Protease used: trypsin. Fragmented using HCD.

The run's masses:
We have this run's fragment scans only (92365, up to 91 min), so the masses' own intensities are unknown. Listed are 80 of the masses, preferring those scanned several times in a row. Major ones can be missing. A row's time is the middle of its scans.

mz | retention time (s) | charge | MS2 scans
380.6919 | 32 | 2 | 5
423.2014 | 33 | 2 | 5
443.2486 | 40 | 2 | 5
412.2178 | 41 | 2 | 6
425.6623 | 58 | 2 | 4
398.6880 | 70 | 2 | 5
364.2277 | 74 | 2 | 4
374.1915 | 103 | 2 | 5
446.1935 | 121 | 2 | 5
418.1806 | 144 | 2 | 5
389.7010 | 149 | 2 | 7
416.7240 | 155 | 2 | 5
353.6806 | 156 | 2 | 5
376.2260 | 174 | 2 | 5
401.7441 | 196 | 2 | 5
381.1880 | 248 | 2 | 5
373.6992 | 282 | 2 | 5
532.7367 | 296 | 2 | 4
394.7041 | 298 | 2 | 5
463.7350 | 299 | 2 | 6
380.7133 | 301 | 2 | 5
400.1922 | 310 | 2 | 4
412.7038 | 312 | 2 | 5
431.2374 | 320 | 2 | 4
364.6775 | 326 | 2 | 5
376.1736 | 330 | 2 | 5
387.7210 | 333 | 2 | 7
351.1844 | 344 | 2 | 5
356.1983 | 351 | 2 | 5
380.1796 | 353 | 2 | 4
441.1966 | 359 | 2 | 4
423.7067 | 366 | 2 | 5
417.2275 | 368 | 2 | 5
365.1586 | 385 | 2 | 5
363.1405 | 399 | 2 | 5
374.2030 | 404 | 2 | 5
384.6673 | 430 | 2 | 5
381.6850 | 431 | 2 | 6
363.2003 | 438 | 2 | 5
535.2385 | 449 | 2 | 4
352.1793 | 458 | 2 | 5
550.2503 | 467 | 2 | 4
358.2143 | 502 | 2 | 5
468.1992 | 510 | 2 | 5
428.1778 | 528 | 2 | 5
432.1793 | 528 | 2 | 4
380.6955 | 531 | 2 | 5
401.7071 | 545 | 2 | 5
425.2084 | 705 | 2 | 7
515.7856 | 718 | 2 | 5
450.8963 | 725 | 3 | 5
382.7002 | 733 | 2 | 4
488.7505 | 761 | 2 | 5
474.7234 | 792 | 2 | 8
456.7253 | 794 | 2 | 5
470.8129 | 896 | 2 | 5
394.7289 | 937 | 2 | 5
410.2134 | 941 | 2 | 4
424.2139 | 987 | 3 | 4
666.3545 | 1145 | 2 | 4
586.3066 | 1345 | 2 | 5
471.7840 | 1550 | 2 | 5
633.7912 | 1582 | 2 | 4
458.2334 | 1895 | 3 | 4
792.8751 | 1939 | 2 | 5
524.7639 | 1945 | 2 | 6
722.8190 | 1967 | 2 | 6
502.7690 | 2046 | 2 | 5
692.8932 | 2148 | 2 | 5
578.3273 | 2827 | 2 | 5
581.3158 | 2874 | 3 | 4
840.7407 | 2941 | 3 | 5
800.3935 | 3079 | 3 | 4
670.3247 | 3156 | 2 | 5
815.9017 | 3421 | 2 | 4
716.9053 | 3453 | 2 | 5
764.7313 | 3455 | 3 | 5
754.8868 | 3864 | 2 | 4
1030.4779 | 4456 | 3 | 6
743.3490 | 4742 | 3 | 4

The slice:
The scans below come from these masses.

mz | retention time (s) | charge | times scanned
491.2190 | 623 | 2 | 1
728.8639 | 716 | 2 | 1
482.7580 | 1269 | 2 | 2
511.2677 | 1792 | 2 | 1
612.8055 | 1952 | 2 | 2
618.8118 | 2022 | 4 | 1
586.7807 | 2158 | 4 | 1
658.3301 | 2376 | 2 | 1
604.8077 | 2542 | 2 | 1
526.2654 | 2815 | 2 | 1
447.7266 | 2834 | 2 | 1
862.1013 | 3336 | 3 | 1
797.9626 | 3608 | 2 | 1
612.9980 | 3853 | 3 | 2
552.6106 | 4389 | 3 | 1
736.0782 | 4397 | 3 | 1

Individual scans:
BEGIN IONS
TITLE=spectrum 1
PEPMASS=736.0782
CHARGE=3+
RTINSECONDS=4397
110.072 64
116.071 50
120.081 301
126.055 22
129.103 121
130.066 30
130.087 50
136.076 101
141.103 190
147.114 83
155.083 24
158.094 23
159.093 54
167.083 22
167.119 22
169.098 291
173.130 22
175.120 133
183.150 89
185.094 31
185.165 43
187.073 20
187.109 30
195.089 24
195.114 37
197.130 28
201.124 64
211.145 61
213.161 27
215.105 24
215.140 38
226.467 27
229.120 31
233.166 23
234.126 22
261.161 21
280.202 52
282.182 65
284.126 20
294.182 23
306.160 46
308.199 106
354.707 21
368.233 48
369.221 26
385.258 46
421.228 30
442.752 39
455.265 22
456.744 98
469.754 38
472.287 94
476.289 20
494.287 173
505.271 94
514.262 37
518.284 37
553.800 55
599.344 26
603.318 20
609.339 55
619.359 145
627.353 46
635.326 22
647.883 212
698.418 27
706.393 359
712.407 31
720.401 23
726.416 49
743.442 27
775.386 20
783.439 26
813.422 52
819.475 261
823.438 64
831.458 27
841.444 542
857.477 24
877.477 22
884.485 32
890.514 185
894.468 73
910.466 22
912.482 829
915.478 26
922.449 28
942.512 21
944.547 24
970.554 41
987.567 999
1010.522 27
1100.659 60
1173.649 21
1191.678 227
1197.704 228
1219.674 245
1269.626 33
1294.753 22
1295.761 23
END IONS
Interpretation: EIRDIVDAPPLPALSFSPLR (confidence 99%)
Labelled peaks: 120.08 Imm-F, 141.10 int(AP-CO), 158.09 y1-NH3, 167.08 int(SP-H2O), 167.12 int(PP-CO), 169.10 int(AP), 173.13 int(LS-CO), 175.12 y1, 183.15 int(PL-CO), 185.09 int(SP), 185.17 int(IV-CO), 187.07 int(DA), 187.11 int(VD-CO), 195.11 int(PP), 201.12 int(LS), 211.15 int(PL), 213.16 int(IV), 215.11 int(VD), 215.14 a2, 229.12 int(DI), 282.18 int(LPA), 284.13 int(DAP), 308.20 int(PPL), 354.71 b6-H2O^2, 368.23 y3-NH3, 385.26 y3, 421.23 b7^2, 455.27 y4-NH3, 456.74 b8^2, 472.29 y4, 476.29 int(PPLPA), 494.29 y9^2, 505.27 b9^2, 514.26 b4, 553.80 b10^2, 603.32 int(PALSFS), 609.34 b5-H2O, 619.36 y5, 627.35 b5, 647.88 y12^2, 706.39 y6, 726.42 b6, 819.48 y7, 823.44 b7-H2O, 841.44 b7, 884.49 a8, 890.51 y8, 894.47 b8-H2O, 912.48 b8, 987.57 y9, 1100.66 y10, 1191.68 a11, 1197.70 y11, 1219.67 b11, 1294.75 y12, 1295.76 y12 M+1

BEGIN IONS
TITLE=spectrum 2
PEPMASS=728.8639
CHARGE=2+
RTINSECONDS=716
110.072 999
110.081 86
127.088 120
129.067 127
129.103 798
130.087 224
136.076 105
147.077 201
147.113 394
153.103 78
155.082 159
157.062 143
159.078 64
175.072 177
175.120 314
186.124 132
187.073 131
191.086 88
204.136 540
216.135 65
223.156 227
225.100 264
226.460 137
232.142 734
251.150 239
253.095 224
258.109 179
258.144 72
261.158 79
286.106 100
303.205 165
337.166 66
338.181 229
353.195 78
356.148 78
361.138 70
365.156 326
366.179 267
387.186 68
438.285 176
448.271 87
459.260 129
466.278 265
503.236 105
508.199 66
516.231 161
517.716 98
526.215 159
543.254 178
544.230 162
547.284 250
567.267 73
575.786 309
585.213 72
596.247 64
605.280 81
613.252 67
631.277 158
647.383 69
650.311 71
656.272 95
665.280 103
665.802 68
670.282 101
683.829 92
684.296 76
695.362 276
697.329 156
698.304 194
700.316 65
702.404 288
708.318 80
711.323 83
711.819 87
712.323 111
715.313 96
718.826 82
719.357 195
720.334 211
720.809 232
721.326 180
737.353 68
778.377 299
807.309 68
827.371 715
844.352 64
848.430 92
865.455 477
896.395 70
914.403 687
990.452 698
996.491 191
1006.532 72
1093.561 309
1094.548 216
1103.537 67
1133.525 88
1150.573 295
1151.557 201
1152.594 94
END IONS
Interpretation: KSHIPDGPGYQEK as its M+1 isotope (confidence 99%)
Labelled peaks: 110.07 Imm-H, 129.10 y1-H2O, 130.09 y1-NH3, 136.08 Imm-Y, 147.11 y1, 216.14 b2, 258.14 y2-H2O, 353.20 b3, 387.19 y3-NH3, 438.29 a4, 448.27 b4-H2O, 466.28 b4, 719.36 precursor-H2O^2, 778.38 y7, 990.45 y9, 1103.54 y10

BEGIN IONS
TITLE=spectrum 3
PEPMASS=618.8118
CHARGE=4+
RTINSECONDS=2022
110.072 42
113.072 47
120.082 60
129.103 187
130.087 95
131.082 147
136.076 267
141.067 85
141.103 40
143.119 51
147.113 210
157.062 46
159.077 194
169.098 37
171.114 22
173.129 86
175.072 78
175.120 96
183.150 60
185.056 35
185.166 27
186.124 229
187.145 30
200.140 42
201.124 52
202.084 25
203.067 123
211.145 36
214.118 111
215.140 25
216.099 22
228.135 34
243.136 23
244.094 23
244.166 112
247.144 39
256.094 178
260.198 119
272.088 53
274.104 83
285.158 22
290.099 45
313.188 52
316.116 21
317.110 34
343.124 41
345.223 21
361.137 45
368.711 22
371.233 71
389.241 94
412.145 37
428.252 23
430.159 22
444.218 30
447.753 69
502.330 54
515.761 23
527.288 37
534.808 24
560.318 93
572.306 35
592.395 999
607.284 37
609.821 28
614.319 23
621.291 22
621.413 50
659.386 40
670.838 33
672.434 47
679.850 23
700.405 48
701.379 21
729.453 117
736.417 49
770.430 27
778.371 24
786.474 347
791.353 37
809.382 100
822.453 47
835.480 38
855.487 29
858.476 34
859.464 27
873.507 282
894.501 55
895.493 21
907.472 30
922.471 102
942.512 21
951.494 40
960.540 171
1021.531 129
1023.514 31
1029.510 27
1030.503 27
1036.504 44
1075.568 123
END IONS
Interpretation: APTGTGTHHAVLQSYEYVSQGLR (confidence 90%)
Labelled peaks: 110.07 Imm-H, 136.08 Imm-Y, 141.10 a2, 169.10 b2, 175.12 y1, 345.22 y3, 515.76 b11^2, 560.32 y5, 572.31 b12^2, 614.32 precursor-H2O^4, 659.39 y6, 670.84 b14-H2O^2, 679.85 b14^2, 822.45 y7, 951.49 y8, 1030.50 b11

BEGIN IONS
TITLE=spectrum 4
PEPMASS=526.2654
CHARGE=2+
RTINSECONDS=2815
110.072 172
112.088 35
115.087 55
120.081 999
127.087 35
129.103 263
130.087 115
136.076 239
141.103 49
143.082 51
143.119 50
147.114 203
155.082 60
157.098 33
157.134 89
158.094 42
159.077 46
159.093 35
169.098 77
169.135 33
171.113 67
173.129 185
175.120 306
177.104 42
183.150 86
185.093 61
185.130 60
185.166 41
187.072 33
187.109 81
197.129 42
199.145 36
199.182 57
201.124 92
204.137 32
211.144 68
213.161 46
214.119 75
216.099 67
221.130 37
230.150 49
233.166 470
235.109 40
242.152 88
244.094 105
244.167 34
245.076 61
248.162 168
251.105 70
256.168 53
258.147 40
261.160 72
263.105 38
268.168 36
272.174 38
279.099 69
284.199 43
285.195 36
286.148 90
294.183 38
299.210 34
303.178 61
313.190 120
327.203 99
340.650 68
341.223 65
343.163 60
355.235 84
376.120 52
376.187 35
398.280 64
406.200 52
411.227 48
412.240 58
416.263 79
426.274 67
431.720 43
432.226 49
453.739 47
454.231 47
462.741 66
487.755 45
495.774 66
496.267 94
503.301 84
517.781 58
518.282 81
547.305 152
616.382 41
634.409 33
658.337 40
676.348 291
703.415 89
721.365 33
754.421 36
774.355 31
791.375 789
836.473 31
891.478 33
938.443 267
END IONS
Interpretation: LFDEMLQR (confidence 99%)
Labelled peaks: 112.09 Imm-R-NH3, 120.08 Imm-F, 158.09 y1-NH3, 175.12 y1, 233.17 a2, 261.16 b2, 286.15 y2-NH3, 303.18 y2, 376.12 int(DEM), 376.19 b3, 416.26 y3, 547.31 y4, 658.34 y5-H2O, 676.35 y5, 774.36 y6-NH3, 791.38 y6, 938.44 y7

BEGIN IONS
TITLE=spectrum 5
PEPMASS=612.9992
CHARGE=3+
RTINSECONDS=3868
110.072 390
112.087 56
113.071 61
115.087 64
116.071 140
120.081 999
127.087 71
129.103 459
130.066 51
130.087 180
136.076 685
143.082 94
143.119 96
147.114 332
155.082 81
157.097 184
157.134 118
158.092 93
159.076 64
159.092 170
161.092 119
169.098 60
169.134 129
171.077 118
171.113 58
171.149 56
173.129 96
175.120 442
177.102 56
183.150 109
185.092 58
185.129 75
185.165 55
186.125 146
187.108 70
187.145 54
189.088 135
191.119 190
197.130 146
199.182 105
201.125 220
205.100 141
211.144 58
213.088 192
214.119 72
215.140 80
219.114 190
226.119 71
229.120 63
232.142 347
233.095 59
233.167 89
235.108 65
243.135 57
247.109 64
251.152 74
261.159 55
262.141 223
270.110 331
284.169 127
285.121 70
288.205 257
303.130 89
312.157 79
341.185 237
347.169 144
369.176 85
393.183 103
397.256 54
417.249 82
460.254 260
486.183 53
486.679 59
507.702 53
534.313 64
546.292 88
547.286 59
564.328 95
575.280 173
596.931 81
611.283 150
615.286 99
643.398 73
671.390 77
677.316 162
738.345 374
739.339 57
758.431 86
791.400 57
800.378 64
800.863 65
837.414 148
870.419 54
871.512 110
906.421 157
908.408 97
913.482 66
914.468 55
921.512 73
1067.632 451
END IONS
Interpretation: STNVGPDVPVIDFVLHK (confidence 99%)
Labelled peaks: 110.07 Imm-H, 120.08 Imm-F, 129.10 y1-H2O, 130.09 y1-NH3, 147.11 y1, 161.09 a2, 171.08 b2-H2O, 189.09 b2, 270.11 int(GPD), 284.17 y2, 285.12 b3-H2O, 303.13 b3, 312.16 int(PDV), 369.18 int(VGPD), 397.26 y3, 534.31 y9^2, 643.40 y5, 758.43 y6, 837.41 b16-NH3^2, 871.51 y7, 1067.63 y9

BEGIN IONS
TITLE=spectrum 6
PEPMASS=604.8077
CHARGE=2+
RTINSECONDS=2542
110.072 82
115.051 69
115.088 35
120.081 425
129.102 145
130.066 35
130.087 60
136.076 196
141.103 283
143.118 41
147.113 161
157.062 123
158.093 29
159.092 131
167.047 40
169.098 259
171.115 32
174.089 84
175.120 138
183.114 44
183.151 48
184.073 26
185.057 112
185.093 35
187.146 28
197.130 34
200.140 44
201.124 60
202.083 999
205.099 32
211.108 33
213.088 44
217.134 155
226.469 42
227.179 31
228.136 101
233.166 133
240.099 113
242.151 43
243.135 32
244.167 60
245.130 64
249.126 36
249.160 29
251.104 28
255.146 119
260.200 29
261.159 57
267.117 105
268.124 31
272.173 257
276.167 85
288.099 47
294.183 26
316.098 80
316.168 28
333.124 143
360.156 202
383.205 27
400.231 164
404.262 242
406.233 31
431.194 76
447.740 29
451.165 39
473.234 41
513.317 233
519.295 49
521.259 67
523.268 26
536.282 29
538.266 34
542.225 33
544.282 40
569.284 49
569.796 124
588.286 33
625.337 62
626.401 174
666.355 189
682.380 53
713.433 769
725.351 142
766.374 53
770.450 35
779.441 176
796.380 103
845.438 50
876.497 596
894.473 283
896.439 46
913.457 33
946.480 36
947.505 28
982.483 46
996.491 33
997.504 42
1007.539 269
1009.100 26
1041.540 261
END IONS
Interpretation: SNMYSLLQPR (confidence 99%)
Labelled peaks: 136.08 Imm-Y, 158.09 y1-NH3, 174.09 a2, 175.12 y1, 183.11 int(SL-H2O), 184.07 b2-H2O, 185.06 b2-NH3, 201.12 int(SL), 202.08 b2, 242.15 int(LQ), 251.10 int(YS), 255.15 y2-NH3, 272.17 y2, 316.10 b3-NH3, 333.12 b3, 383.21 y3-NH3, 400.23 y3, 513.32 y4, 626.40 y5, 713.43 y6, 876.50 y7, 1007.54 y8

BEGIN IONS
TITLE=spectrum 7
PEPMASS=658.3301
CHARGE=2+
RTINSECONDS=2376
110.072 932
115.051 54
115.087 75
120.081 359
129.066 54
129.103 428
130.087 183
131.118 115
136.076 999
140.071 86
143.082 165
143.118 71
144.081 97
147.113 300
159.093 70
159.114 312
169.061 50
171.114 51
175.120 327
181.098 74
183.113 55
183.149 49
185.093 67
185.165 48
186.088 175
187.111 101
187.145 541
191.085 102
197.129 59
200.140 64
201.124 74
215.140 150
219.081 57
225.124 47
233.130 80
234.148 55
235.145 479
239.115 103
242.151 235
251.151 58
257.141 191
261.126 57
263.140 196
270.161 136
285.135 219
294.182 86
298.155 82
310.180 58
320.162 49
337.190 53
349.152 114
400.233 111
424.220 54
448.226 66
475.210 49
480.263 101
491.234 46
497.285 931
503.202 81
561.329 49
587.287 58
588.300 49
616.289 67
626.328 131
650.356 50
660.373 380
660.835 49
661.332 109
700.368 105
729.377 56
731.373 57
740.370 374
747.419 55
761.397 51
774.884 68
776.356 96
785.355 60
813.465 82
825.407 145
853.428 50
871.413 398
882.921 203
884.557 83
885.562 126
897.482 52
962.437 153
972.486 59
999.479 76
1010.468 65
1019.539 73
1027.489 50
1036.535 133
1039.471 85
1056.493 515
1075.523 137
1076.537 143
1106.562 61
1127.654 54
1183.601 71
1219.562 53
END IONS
Interpretation: SMFHILYNYK (confidence 99%)
Labelled peaks: 110.07 Imm-H, 120.08 Imm-F, 129.10 y1-H2O, 130.09 y1-NH3, 136.08 Imm-Y, 147.11 y1, 191.09 a2, 219.08 b2, 310.18 y2, 424.22 y3, 503.20 b4, 587.29 y4, 588.30 a5, 616.29 b5, 700.37 y5, 729.38 b6, 813.47 y6

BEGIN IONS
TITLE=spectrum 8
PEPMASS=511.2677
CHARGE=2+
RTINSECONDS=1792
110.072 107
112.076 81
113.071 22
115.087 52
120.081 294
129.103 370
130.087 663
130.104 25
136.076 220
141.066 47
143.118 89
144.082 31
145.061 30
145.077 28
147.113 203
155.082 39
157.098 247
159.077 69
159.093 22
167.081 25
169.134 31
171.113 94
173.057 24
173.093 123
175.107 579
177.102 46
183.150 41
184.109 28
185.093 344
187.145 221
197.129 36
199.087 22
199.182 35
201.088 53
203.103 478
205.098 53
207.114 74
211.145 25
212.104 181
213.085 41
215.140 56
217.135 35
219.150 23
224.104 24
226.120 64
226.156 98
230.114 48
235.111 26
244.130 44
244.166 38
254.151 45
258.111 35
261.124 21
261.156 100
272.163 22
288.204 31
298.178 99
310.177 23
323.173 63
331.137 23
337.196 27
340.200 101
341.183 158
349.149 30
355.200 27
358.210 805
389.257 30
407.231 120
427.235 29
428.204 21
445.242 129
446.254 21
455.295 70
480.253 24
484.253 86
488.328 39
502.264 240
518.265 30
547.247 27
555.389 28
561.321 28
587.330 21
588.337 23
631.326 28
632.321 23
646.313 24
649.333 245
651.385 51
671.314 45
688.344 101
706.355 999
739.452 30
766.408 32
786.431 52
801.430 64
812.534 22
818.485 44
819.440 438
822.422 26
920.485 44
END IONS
Interpretation: TTIGFGSPNK (confidence 99%)
Labelled peaks: 120.08 Imm-F, 129.10 y1-H2O, 130.09 y1-NH3, 130.10 y1-H2O M+1, 143.12 int(IG-CO), 145.06 int(GS), 147.11 y1, 171.11 int(IG), 175.11 a2, 177.10 int(GF-CO), 184.11 int(PN-CO), 185.09 b2-H2O, 187.15 int(TI-CO), 197.13 int(TI-H2O), 203.10 b2, 205.10 int(GF), 212.10 int(PN), 215.14 int(TI), 244.13 y2-NH3, 254.15 int(TIG-H2O), 261.16 y2, 272.16 int(TIG), 298.18 b3-H2O, 340.20 y3-H2O, 341.18 y3-NH3, 349.15 int(GFGS), 355.20 b4-H2O, 358.21 y3, 427.24 y4-H2O, 445.24 y4, 484.25 y5-H2O, 502.26 y5, 631.33 y6-H2O, 649.33 y6, 688.34 y7-H2O, 706.36 y7, 801.43 y8-H2O, 819.44 y8, 920.49 y9

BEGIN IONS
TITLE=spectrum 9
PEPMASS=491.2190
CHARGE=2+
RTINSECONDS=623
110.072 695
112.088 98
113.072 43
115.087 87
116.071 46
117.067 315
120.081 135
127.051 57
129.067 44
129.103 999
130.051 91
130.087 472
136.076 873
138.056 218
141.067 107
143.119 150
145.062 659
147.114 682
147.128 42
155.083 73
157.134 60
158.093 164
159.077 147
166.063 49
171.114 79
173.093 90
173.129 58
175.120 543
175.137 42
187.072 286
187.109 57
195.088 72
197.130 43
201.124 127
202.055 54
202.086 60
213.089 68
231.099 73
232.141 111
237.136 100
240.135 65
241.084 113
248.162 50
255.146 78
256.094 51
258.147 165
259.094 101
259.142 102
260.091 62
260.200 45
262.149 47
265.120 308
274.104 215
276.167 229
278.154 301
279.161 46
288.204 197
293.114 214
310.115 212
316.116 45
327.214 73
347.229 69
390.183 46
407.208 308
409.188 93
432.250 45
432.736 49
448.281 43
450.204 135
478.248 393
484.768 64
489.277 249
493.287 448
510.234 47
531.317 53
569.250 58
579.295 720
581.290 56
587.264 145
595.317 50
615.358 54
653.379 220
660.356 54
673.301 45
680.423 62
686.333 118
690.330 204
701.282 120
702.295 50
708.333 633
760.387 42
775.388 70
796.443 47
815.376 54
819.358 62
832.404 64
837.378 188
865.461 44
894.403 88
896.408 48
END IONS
Interpretation: SGEETAMTR (confidence 99%)
Labelled peaks: 112.09 Imm-R-NH3, 117.07 a2, 127.05 b2-H2O, 145.06 b2, 158.09 y1-NH3, 175.12 y1, 256.09 b3-H2O, 259.14 y2-NH3, 274.10 b3, 276.17 y2, 316.12 int(GEE), 390.18 y3-NH3, 407.21 y3, 478.25 y4, 579.30 y5, 690.33 y6-H2O, 708.33 y6, 837.38 y7, 894.40 y8

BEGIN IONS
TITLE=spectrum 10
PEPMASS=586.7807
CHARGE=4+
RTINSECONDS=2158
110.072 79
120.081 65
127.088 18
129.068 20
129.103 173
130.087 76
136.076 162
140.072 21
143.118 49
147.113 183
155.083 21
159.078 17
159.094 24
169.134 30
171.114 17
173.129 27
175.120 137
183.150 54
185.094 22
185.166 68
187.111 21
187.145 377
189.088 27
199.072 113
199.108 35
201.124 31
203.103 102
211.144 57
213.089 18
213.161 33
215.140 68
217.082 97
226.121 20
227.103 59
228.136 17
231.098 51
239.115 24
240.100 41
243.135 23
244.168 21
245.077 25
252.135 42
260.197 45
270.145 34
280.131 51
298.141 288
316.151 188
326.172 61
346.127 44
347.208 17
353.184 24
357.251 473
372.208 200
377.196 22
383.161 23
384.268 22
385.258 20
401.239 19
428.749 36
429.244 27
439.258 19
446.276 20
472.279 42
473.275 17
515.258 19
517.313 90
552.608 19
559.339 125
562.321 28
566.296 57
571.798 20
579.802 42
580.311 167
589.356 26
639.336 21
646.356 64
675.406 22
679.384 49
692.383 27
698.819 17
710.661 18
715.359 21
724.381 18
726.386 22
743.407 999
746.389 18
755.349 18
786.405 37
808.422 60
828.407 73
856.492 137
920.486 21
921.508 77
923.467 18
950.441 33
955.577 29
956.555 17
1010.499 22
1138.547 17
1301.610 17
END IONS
Interpretation: TLTEDEPEKYQSHFSEYIK (confidence 99%)
Labelled peaks: 110.07 Imm-H, 120.08 Imm-F, 129.10 y1-H2O, 130.09 y1-NH3, 136.08 Imm-Y, 147.11 y1, 187.15 a2, 215.14 b2, 260.20 y2, 346.13 int(TED), 552.61 y13^3, 639.34 y5, 710.66 y17^3, 715.36 y11^2, 786.41 y6, 828.41 y13^2, 923.47 y7, 950.44 y15^2, 1010.50 y8, 1138.55 y9, 1301.61 y10

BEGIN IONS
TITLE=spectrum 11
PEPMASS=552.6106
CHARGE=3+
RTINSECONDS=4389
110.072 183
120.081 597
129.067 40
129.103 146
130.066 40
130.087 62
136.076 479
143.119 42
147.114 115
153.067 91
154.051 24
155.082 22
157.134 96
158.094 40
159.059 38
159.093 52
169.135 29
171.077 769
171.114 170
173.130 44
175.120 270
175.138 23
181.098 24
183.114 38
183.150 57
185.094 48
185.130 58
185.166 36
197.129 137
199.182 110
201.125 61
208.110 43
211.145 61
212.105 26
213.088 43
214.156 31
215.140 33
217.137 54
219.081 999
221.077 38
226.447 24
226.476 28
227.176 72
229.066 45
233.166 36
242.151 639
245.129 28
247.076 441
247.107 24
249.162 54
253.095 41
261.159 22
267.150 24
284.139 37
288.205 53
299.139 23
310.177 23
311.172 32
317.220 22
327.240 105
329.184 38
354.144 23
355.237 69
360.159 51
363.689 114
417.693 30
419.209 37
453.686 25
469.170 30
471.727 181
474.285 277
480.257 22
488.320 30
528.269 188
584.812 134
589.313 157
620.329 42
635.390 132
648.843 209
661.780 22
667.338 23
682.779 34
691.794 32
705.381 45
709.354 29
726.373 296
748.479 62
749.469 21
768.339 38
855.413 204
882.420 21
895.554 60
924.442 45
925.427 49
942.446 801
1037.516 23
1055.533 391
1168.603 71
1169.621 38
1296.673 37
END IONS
Interpretation: DMIGALLSEHDWLR (confidence 99%)
Labelled peaks: 110.07 Imm-H, 129.07 int(GA), 143.12 int(IG-CO), 157.13 int(AL-CO), 158.09 y1-NH3, 159.09 Imm-W, 171.11 int(IG), 173.13 int(LS-CO), 175.12 y1, 183.11 int(LS-H2O), 185.13 int(AL), 199.18 int(LL-CO), 201.13 int(LS), 219.08 a2, 227.18 int(LL), 229.07 b2-H2O, 242.15 int(IGA), 247.08 b2, 253.10 int(HD), 288.21 y2, 354.14 int(SEH), 355.24 int(IGAL), 360.16 b3, 363.69 y5^2, 419.21 y6-H2O^2, 469.17 int(SEHD), 471.73 y7^2, 474.29 y3, 528.27 y8^2, 584.81 y9^2, 589.31 y4, 620.33 y10^2, 648.84 y11^2, 705.38 y12^2, 726.37 y5, 855.41 y6, 924.44 y7-H2O, 925.43 y7-NH3, 942.45 y7, 1037.52 y8-H2O, 1055.53 y8, 1296.67 y11

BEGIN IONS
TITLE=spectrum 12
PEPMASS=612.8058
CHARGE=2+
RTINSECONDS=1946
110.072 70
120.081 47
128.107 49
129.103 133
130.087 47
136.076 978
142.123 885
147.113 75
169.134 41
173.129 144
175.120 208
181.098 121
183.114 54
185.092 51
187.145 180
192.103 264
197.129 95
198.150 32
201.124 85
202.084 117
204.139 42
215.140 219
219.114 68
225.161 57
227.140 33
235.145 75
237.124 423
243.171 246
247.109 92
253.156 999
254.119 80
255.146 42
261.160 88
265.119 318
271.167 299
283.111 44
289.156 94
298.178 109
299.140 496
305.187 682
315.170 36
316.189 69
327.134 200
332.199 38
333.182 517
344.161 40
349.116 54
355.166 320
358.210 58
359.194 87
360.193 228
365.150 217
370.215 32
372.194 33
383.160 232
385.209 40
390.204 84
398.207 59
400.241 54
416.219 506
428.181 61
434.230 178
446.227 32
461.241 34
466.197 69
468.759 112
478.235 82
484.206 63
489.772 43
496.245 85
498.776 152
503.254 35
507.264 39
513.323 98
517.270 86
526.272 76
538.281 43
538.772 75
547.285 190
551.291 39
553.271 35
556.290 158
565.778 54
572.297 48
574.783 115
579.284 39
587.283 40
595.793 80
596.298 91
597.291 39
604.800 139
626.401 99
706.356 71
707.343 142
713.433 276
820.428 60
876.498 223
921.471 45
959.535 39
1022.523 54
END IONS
Relative to scan 6, this peptide measures about 16.00 Da heavier. Recurring here: that scan's b2, y1, y4, y5, y6 and y7. Moved by the same mass: that scan's b3 to 349.12.
Interpretation: SNM(+15.99)YSLLQPR (confidence 98%)
Labelled peaks: 136.08 Imm-Y, 175.12 y1, 202.08 b2, 255.15 y2-NH3, 305.19 y5-NH3^2, 349.12 b3, 503.25 y8-H2O^2, 513.32 y4, 626.40 y5, 713.43 y6, 876.50 y7, 959.54 y8-CH4SO

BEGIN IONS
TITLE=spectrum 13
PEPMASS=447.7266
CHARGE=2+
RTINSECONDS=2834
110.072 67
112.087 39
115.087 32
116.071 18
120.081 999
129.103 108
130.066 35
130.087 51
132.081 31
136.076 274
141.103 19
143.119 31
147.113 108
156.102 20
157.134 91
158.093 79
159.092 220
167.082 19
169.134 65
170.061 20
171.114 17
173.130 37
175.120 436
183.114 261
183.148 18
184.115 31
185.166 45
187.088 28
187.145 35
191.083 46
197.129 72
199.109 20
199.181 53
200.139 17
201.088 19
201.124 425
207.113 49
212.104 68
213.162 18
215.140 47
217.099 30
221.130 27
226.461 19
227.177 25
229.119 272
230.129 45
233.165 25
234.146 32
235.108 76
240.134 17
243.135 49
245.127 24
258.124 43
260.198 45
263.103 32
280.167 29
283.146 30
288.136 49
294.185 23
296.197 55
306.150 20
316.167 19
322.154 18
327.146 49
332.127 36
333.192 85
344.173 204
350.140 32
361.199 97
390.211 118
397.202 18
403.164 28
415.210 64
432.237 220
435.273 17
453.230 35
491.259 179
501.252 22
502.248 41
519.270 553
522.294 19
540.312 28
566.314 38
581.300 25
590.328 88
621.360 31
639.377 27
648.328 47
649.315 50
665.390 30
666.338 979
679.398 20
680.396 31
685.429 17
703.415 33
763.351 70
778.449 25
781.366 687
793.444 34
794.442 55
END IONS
Interpretation: LDFSAWR (confidence 99%)
Labelled peaks: 112.09 Imm-R-NH3, 120.08 Imm-F, 158.09 y1-NH3, 159.09 Imm-W, 175.12 y1, 201.12 a2, 207.11 int(FS-CO), 217.10 int(FS-H2O), 229.12 b2, 230.13 int(AW-CO), 235.11 int(FS), 258.12 int(AW), 263.10 int(DF), 344.17 y2-NH3, 361.20 y2, 415.21 y3-NH3, 432.24 y3, 502.25 y4-NH3, 519.27 y4, 648.33 y5-H2O, 649.32 y5-NH3, 666.34 y5, 763.35 y6-H2O, 781.37 y6

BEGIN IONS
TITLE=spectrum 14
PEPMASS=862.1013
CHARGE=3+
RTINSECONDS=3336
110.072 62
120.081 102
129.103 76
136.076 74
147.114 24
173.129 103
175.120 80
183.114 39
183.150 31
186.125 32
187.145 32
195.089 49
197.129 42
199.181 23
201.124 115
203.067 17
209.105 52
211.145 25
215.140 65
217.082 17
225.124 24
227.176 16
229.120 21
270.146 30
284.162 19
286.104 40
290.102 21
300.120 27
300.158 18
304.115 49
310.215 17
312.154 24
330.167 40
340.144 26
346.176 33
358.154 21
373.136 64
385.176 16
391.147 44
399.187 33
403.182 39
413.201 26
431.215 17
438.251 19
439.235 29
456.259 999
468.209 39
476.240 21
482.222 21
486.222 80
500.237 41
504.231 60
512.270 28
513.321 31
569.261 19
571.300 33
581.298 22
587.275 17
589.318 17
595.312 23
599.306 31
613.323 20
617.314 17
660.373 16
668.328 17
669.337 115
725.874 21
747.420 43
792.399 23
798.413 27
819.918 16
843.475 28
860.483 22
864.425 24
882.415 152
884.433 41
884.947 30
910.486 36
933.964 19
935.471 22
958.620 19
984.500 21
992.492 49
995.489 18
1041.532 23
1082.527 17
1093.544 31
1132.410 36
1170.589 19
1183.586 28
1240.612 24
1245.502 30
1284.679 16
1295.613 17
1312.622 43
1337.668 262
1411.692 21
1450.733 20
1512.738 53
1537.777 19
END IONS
Interpretation: LSSDTITVETSLPFTGHNIDPPSR (confidence 99%)
Labelled peaks: 110.07 Imm-H, 120.08 Imm-F, 173.13 a2, 175.12 y1, 183.11 b2-H2O, 183.15 int(LP-CO), 187.15 int(TI-CO), 195.09 int(GH), 197.13 int(TI-H2O), 201.12 b2, 203.07 int(SD), 211.15 int(LP), 215.14 int(TI), 217.08 int(DT), 229.12 int(VE), 270.15 b3-H2O, 286.10 int(SDT-H2O), 290.10 int(SSD), 304.12 int(SDT), 312.15 int(DTI-H2O), 330.17 int(DTI), 346.18 int(PFT), 385.18 b4-H2O, 391.15 int(SSDT), 403.18 b4, 431.22 int(DTIT), 438.25 y4-H2O, 439.24 y4-NH3, 456.26 y4, 486.22 b5-H2O, 504.23 b5, 589.32 a6, 599.31 b6-H2O, 617.31 b6, 669.34 y12^2, 725.87 y13^2, 798.41 y7, 819.92 y15^2, 884.43 y16^2, 884.95 b17-H2O^2, 933.96 y17^2, 935.47 y8, 984.50 y18^2, 992.49 y9, 1093.54 y10, 1183.59 y22-H2O^2, 1240.61 y11, 1337.67 y12, 1450.73 y13, 1537.78 y14

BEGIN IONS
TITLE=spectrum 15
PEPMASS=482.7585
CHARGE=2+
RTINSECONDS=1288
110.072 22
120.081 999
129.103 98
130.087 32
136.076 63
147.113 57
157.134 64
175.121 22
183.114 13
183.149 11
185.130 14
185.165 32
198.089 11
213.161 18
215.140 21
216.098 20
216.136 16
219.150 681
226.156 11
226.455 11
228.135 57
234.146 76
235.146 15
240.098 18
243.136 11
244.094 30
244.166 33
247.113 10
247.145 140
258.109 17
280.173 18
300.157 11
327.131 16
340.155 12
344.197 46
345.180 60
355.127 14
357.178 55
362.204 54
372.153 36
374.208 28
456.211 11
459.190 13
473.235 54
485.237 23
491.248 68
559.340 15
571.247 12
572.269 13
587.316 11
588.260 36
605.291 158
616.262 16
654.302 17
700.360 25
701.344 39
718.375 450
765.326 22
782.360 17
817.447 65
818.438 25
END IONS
Interpretation: FVLNEQSK (confidence 99%)
Labelled peaks: 120.08 Imm-F, 129.10 y1-H2O, 130.09 y1-NH3, 147.11 y1, 185.17 int(VL-CO), 198.09 int(QS-H2O), 213.16 int(VL), 216.10 int(QS), 216.14 y2-H2O, 219.15 a2, 228.14 int(LN), 234.15 y2, 240.10 int(EQ-H2O), 244.09 int(NE), 247.15 b2, 258.11 int(EQ), 344.20 y3-H2O, 345.18 y3-NH3, 357.18 int(LNE), 362.20 y3, 372.15 int(NEQ), 473.24 y4-H2O, 485.24 int(LNEQ), 491.25 y4, 588.26 y5-NH3, 605.29 y5, 700.36 y6-H2O, 701.34 y6-NH3, 718.38 y6, 817.45 y7

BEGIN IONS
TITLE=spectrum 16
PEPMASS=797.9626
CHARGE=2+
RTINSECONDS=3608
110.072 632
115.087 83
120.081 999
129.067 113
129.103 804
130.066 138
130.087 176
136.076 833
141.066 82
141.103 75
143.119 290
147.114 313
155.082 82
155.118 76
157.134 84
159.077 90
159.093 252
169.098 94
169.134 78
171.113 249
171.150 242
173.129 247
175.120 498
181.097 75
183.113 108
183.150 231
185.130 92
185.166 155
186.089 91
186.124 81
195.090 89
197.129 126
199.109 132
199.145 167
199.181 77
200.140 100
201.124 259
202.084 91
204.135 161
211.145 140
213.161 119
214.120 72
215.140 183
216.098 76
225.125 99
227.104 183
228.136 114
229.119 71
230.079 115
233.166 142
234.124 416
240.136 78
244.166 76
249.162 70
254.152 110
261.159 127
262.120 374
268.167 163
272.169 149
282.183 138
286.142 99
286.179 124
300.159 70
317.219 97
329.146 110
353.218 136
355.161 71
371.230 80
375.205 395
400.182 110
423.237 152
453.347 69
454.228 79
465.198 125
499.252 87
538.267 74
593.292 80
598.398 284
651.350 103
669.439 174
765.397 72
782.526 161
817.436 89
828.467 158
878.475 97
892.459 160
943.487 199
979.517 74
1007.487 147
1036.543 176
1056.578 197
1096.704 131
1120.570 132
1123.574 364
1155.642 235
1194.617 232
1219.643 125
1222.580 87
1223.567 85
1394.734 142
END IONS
Interpretation: AVDNVNSIIAPALIGK (confidence 90%)
Labelled peaks: 129.10 y1-H2O, 130.09 y1-NH3, 143.12 a2, 147.11 y1, 171.11 b2, 186.12 y2-H2O, 204.14 y2, 286.14 b3, 317.22 y3, 400.18 b4, 499.25 b5, 598.40 y6, 669.44 y7, 782.53 y8, 979.52 b10-H2O

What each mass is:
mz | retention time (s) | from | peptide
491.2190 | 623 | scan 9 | SGEETAMTR
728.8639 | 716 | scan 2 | KSHIPDGPGYQEK as its M+1 isotope
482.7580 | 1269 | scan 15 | FVLNEQSK
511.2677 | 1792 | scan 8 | TTIGFGSPNK
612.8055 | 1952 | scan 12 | SNM(+15.99)YSLLQPR
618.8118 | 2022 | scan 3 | APTGTGTHHAVLQSYEYVSQGLR
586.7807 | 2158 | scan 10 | TLTEDEPEKYQSHFSEYIK
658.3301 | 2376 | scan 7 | SMFHILYNYK
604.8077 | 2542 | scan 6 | SNMYSLLQPR
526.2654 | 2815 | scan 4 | LFDEMLQR
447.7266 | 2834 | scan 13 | LDFSAWR
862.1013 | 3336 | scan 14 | LSSDTITVETSLPFTGHNIDPPSR
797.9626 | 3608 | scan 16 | AVDNVNSIIAPALIGK
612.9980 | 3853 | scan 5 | STNVGPDVPVIDFVLHK
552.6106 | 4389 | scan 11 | DMIGALLSEHDWLR
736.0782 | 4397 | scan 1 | EIRDIVDAPPLPALSFSPLR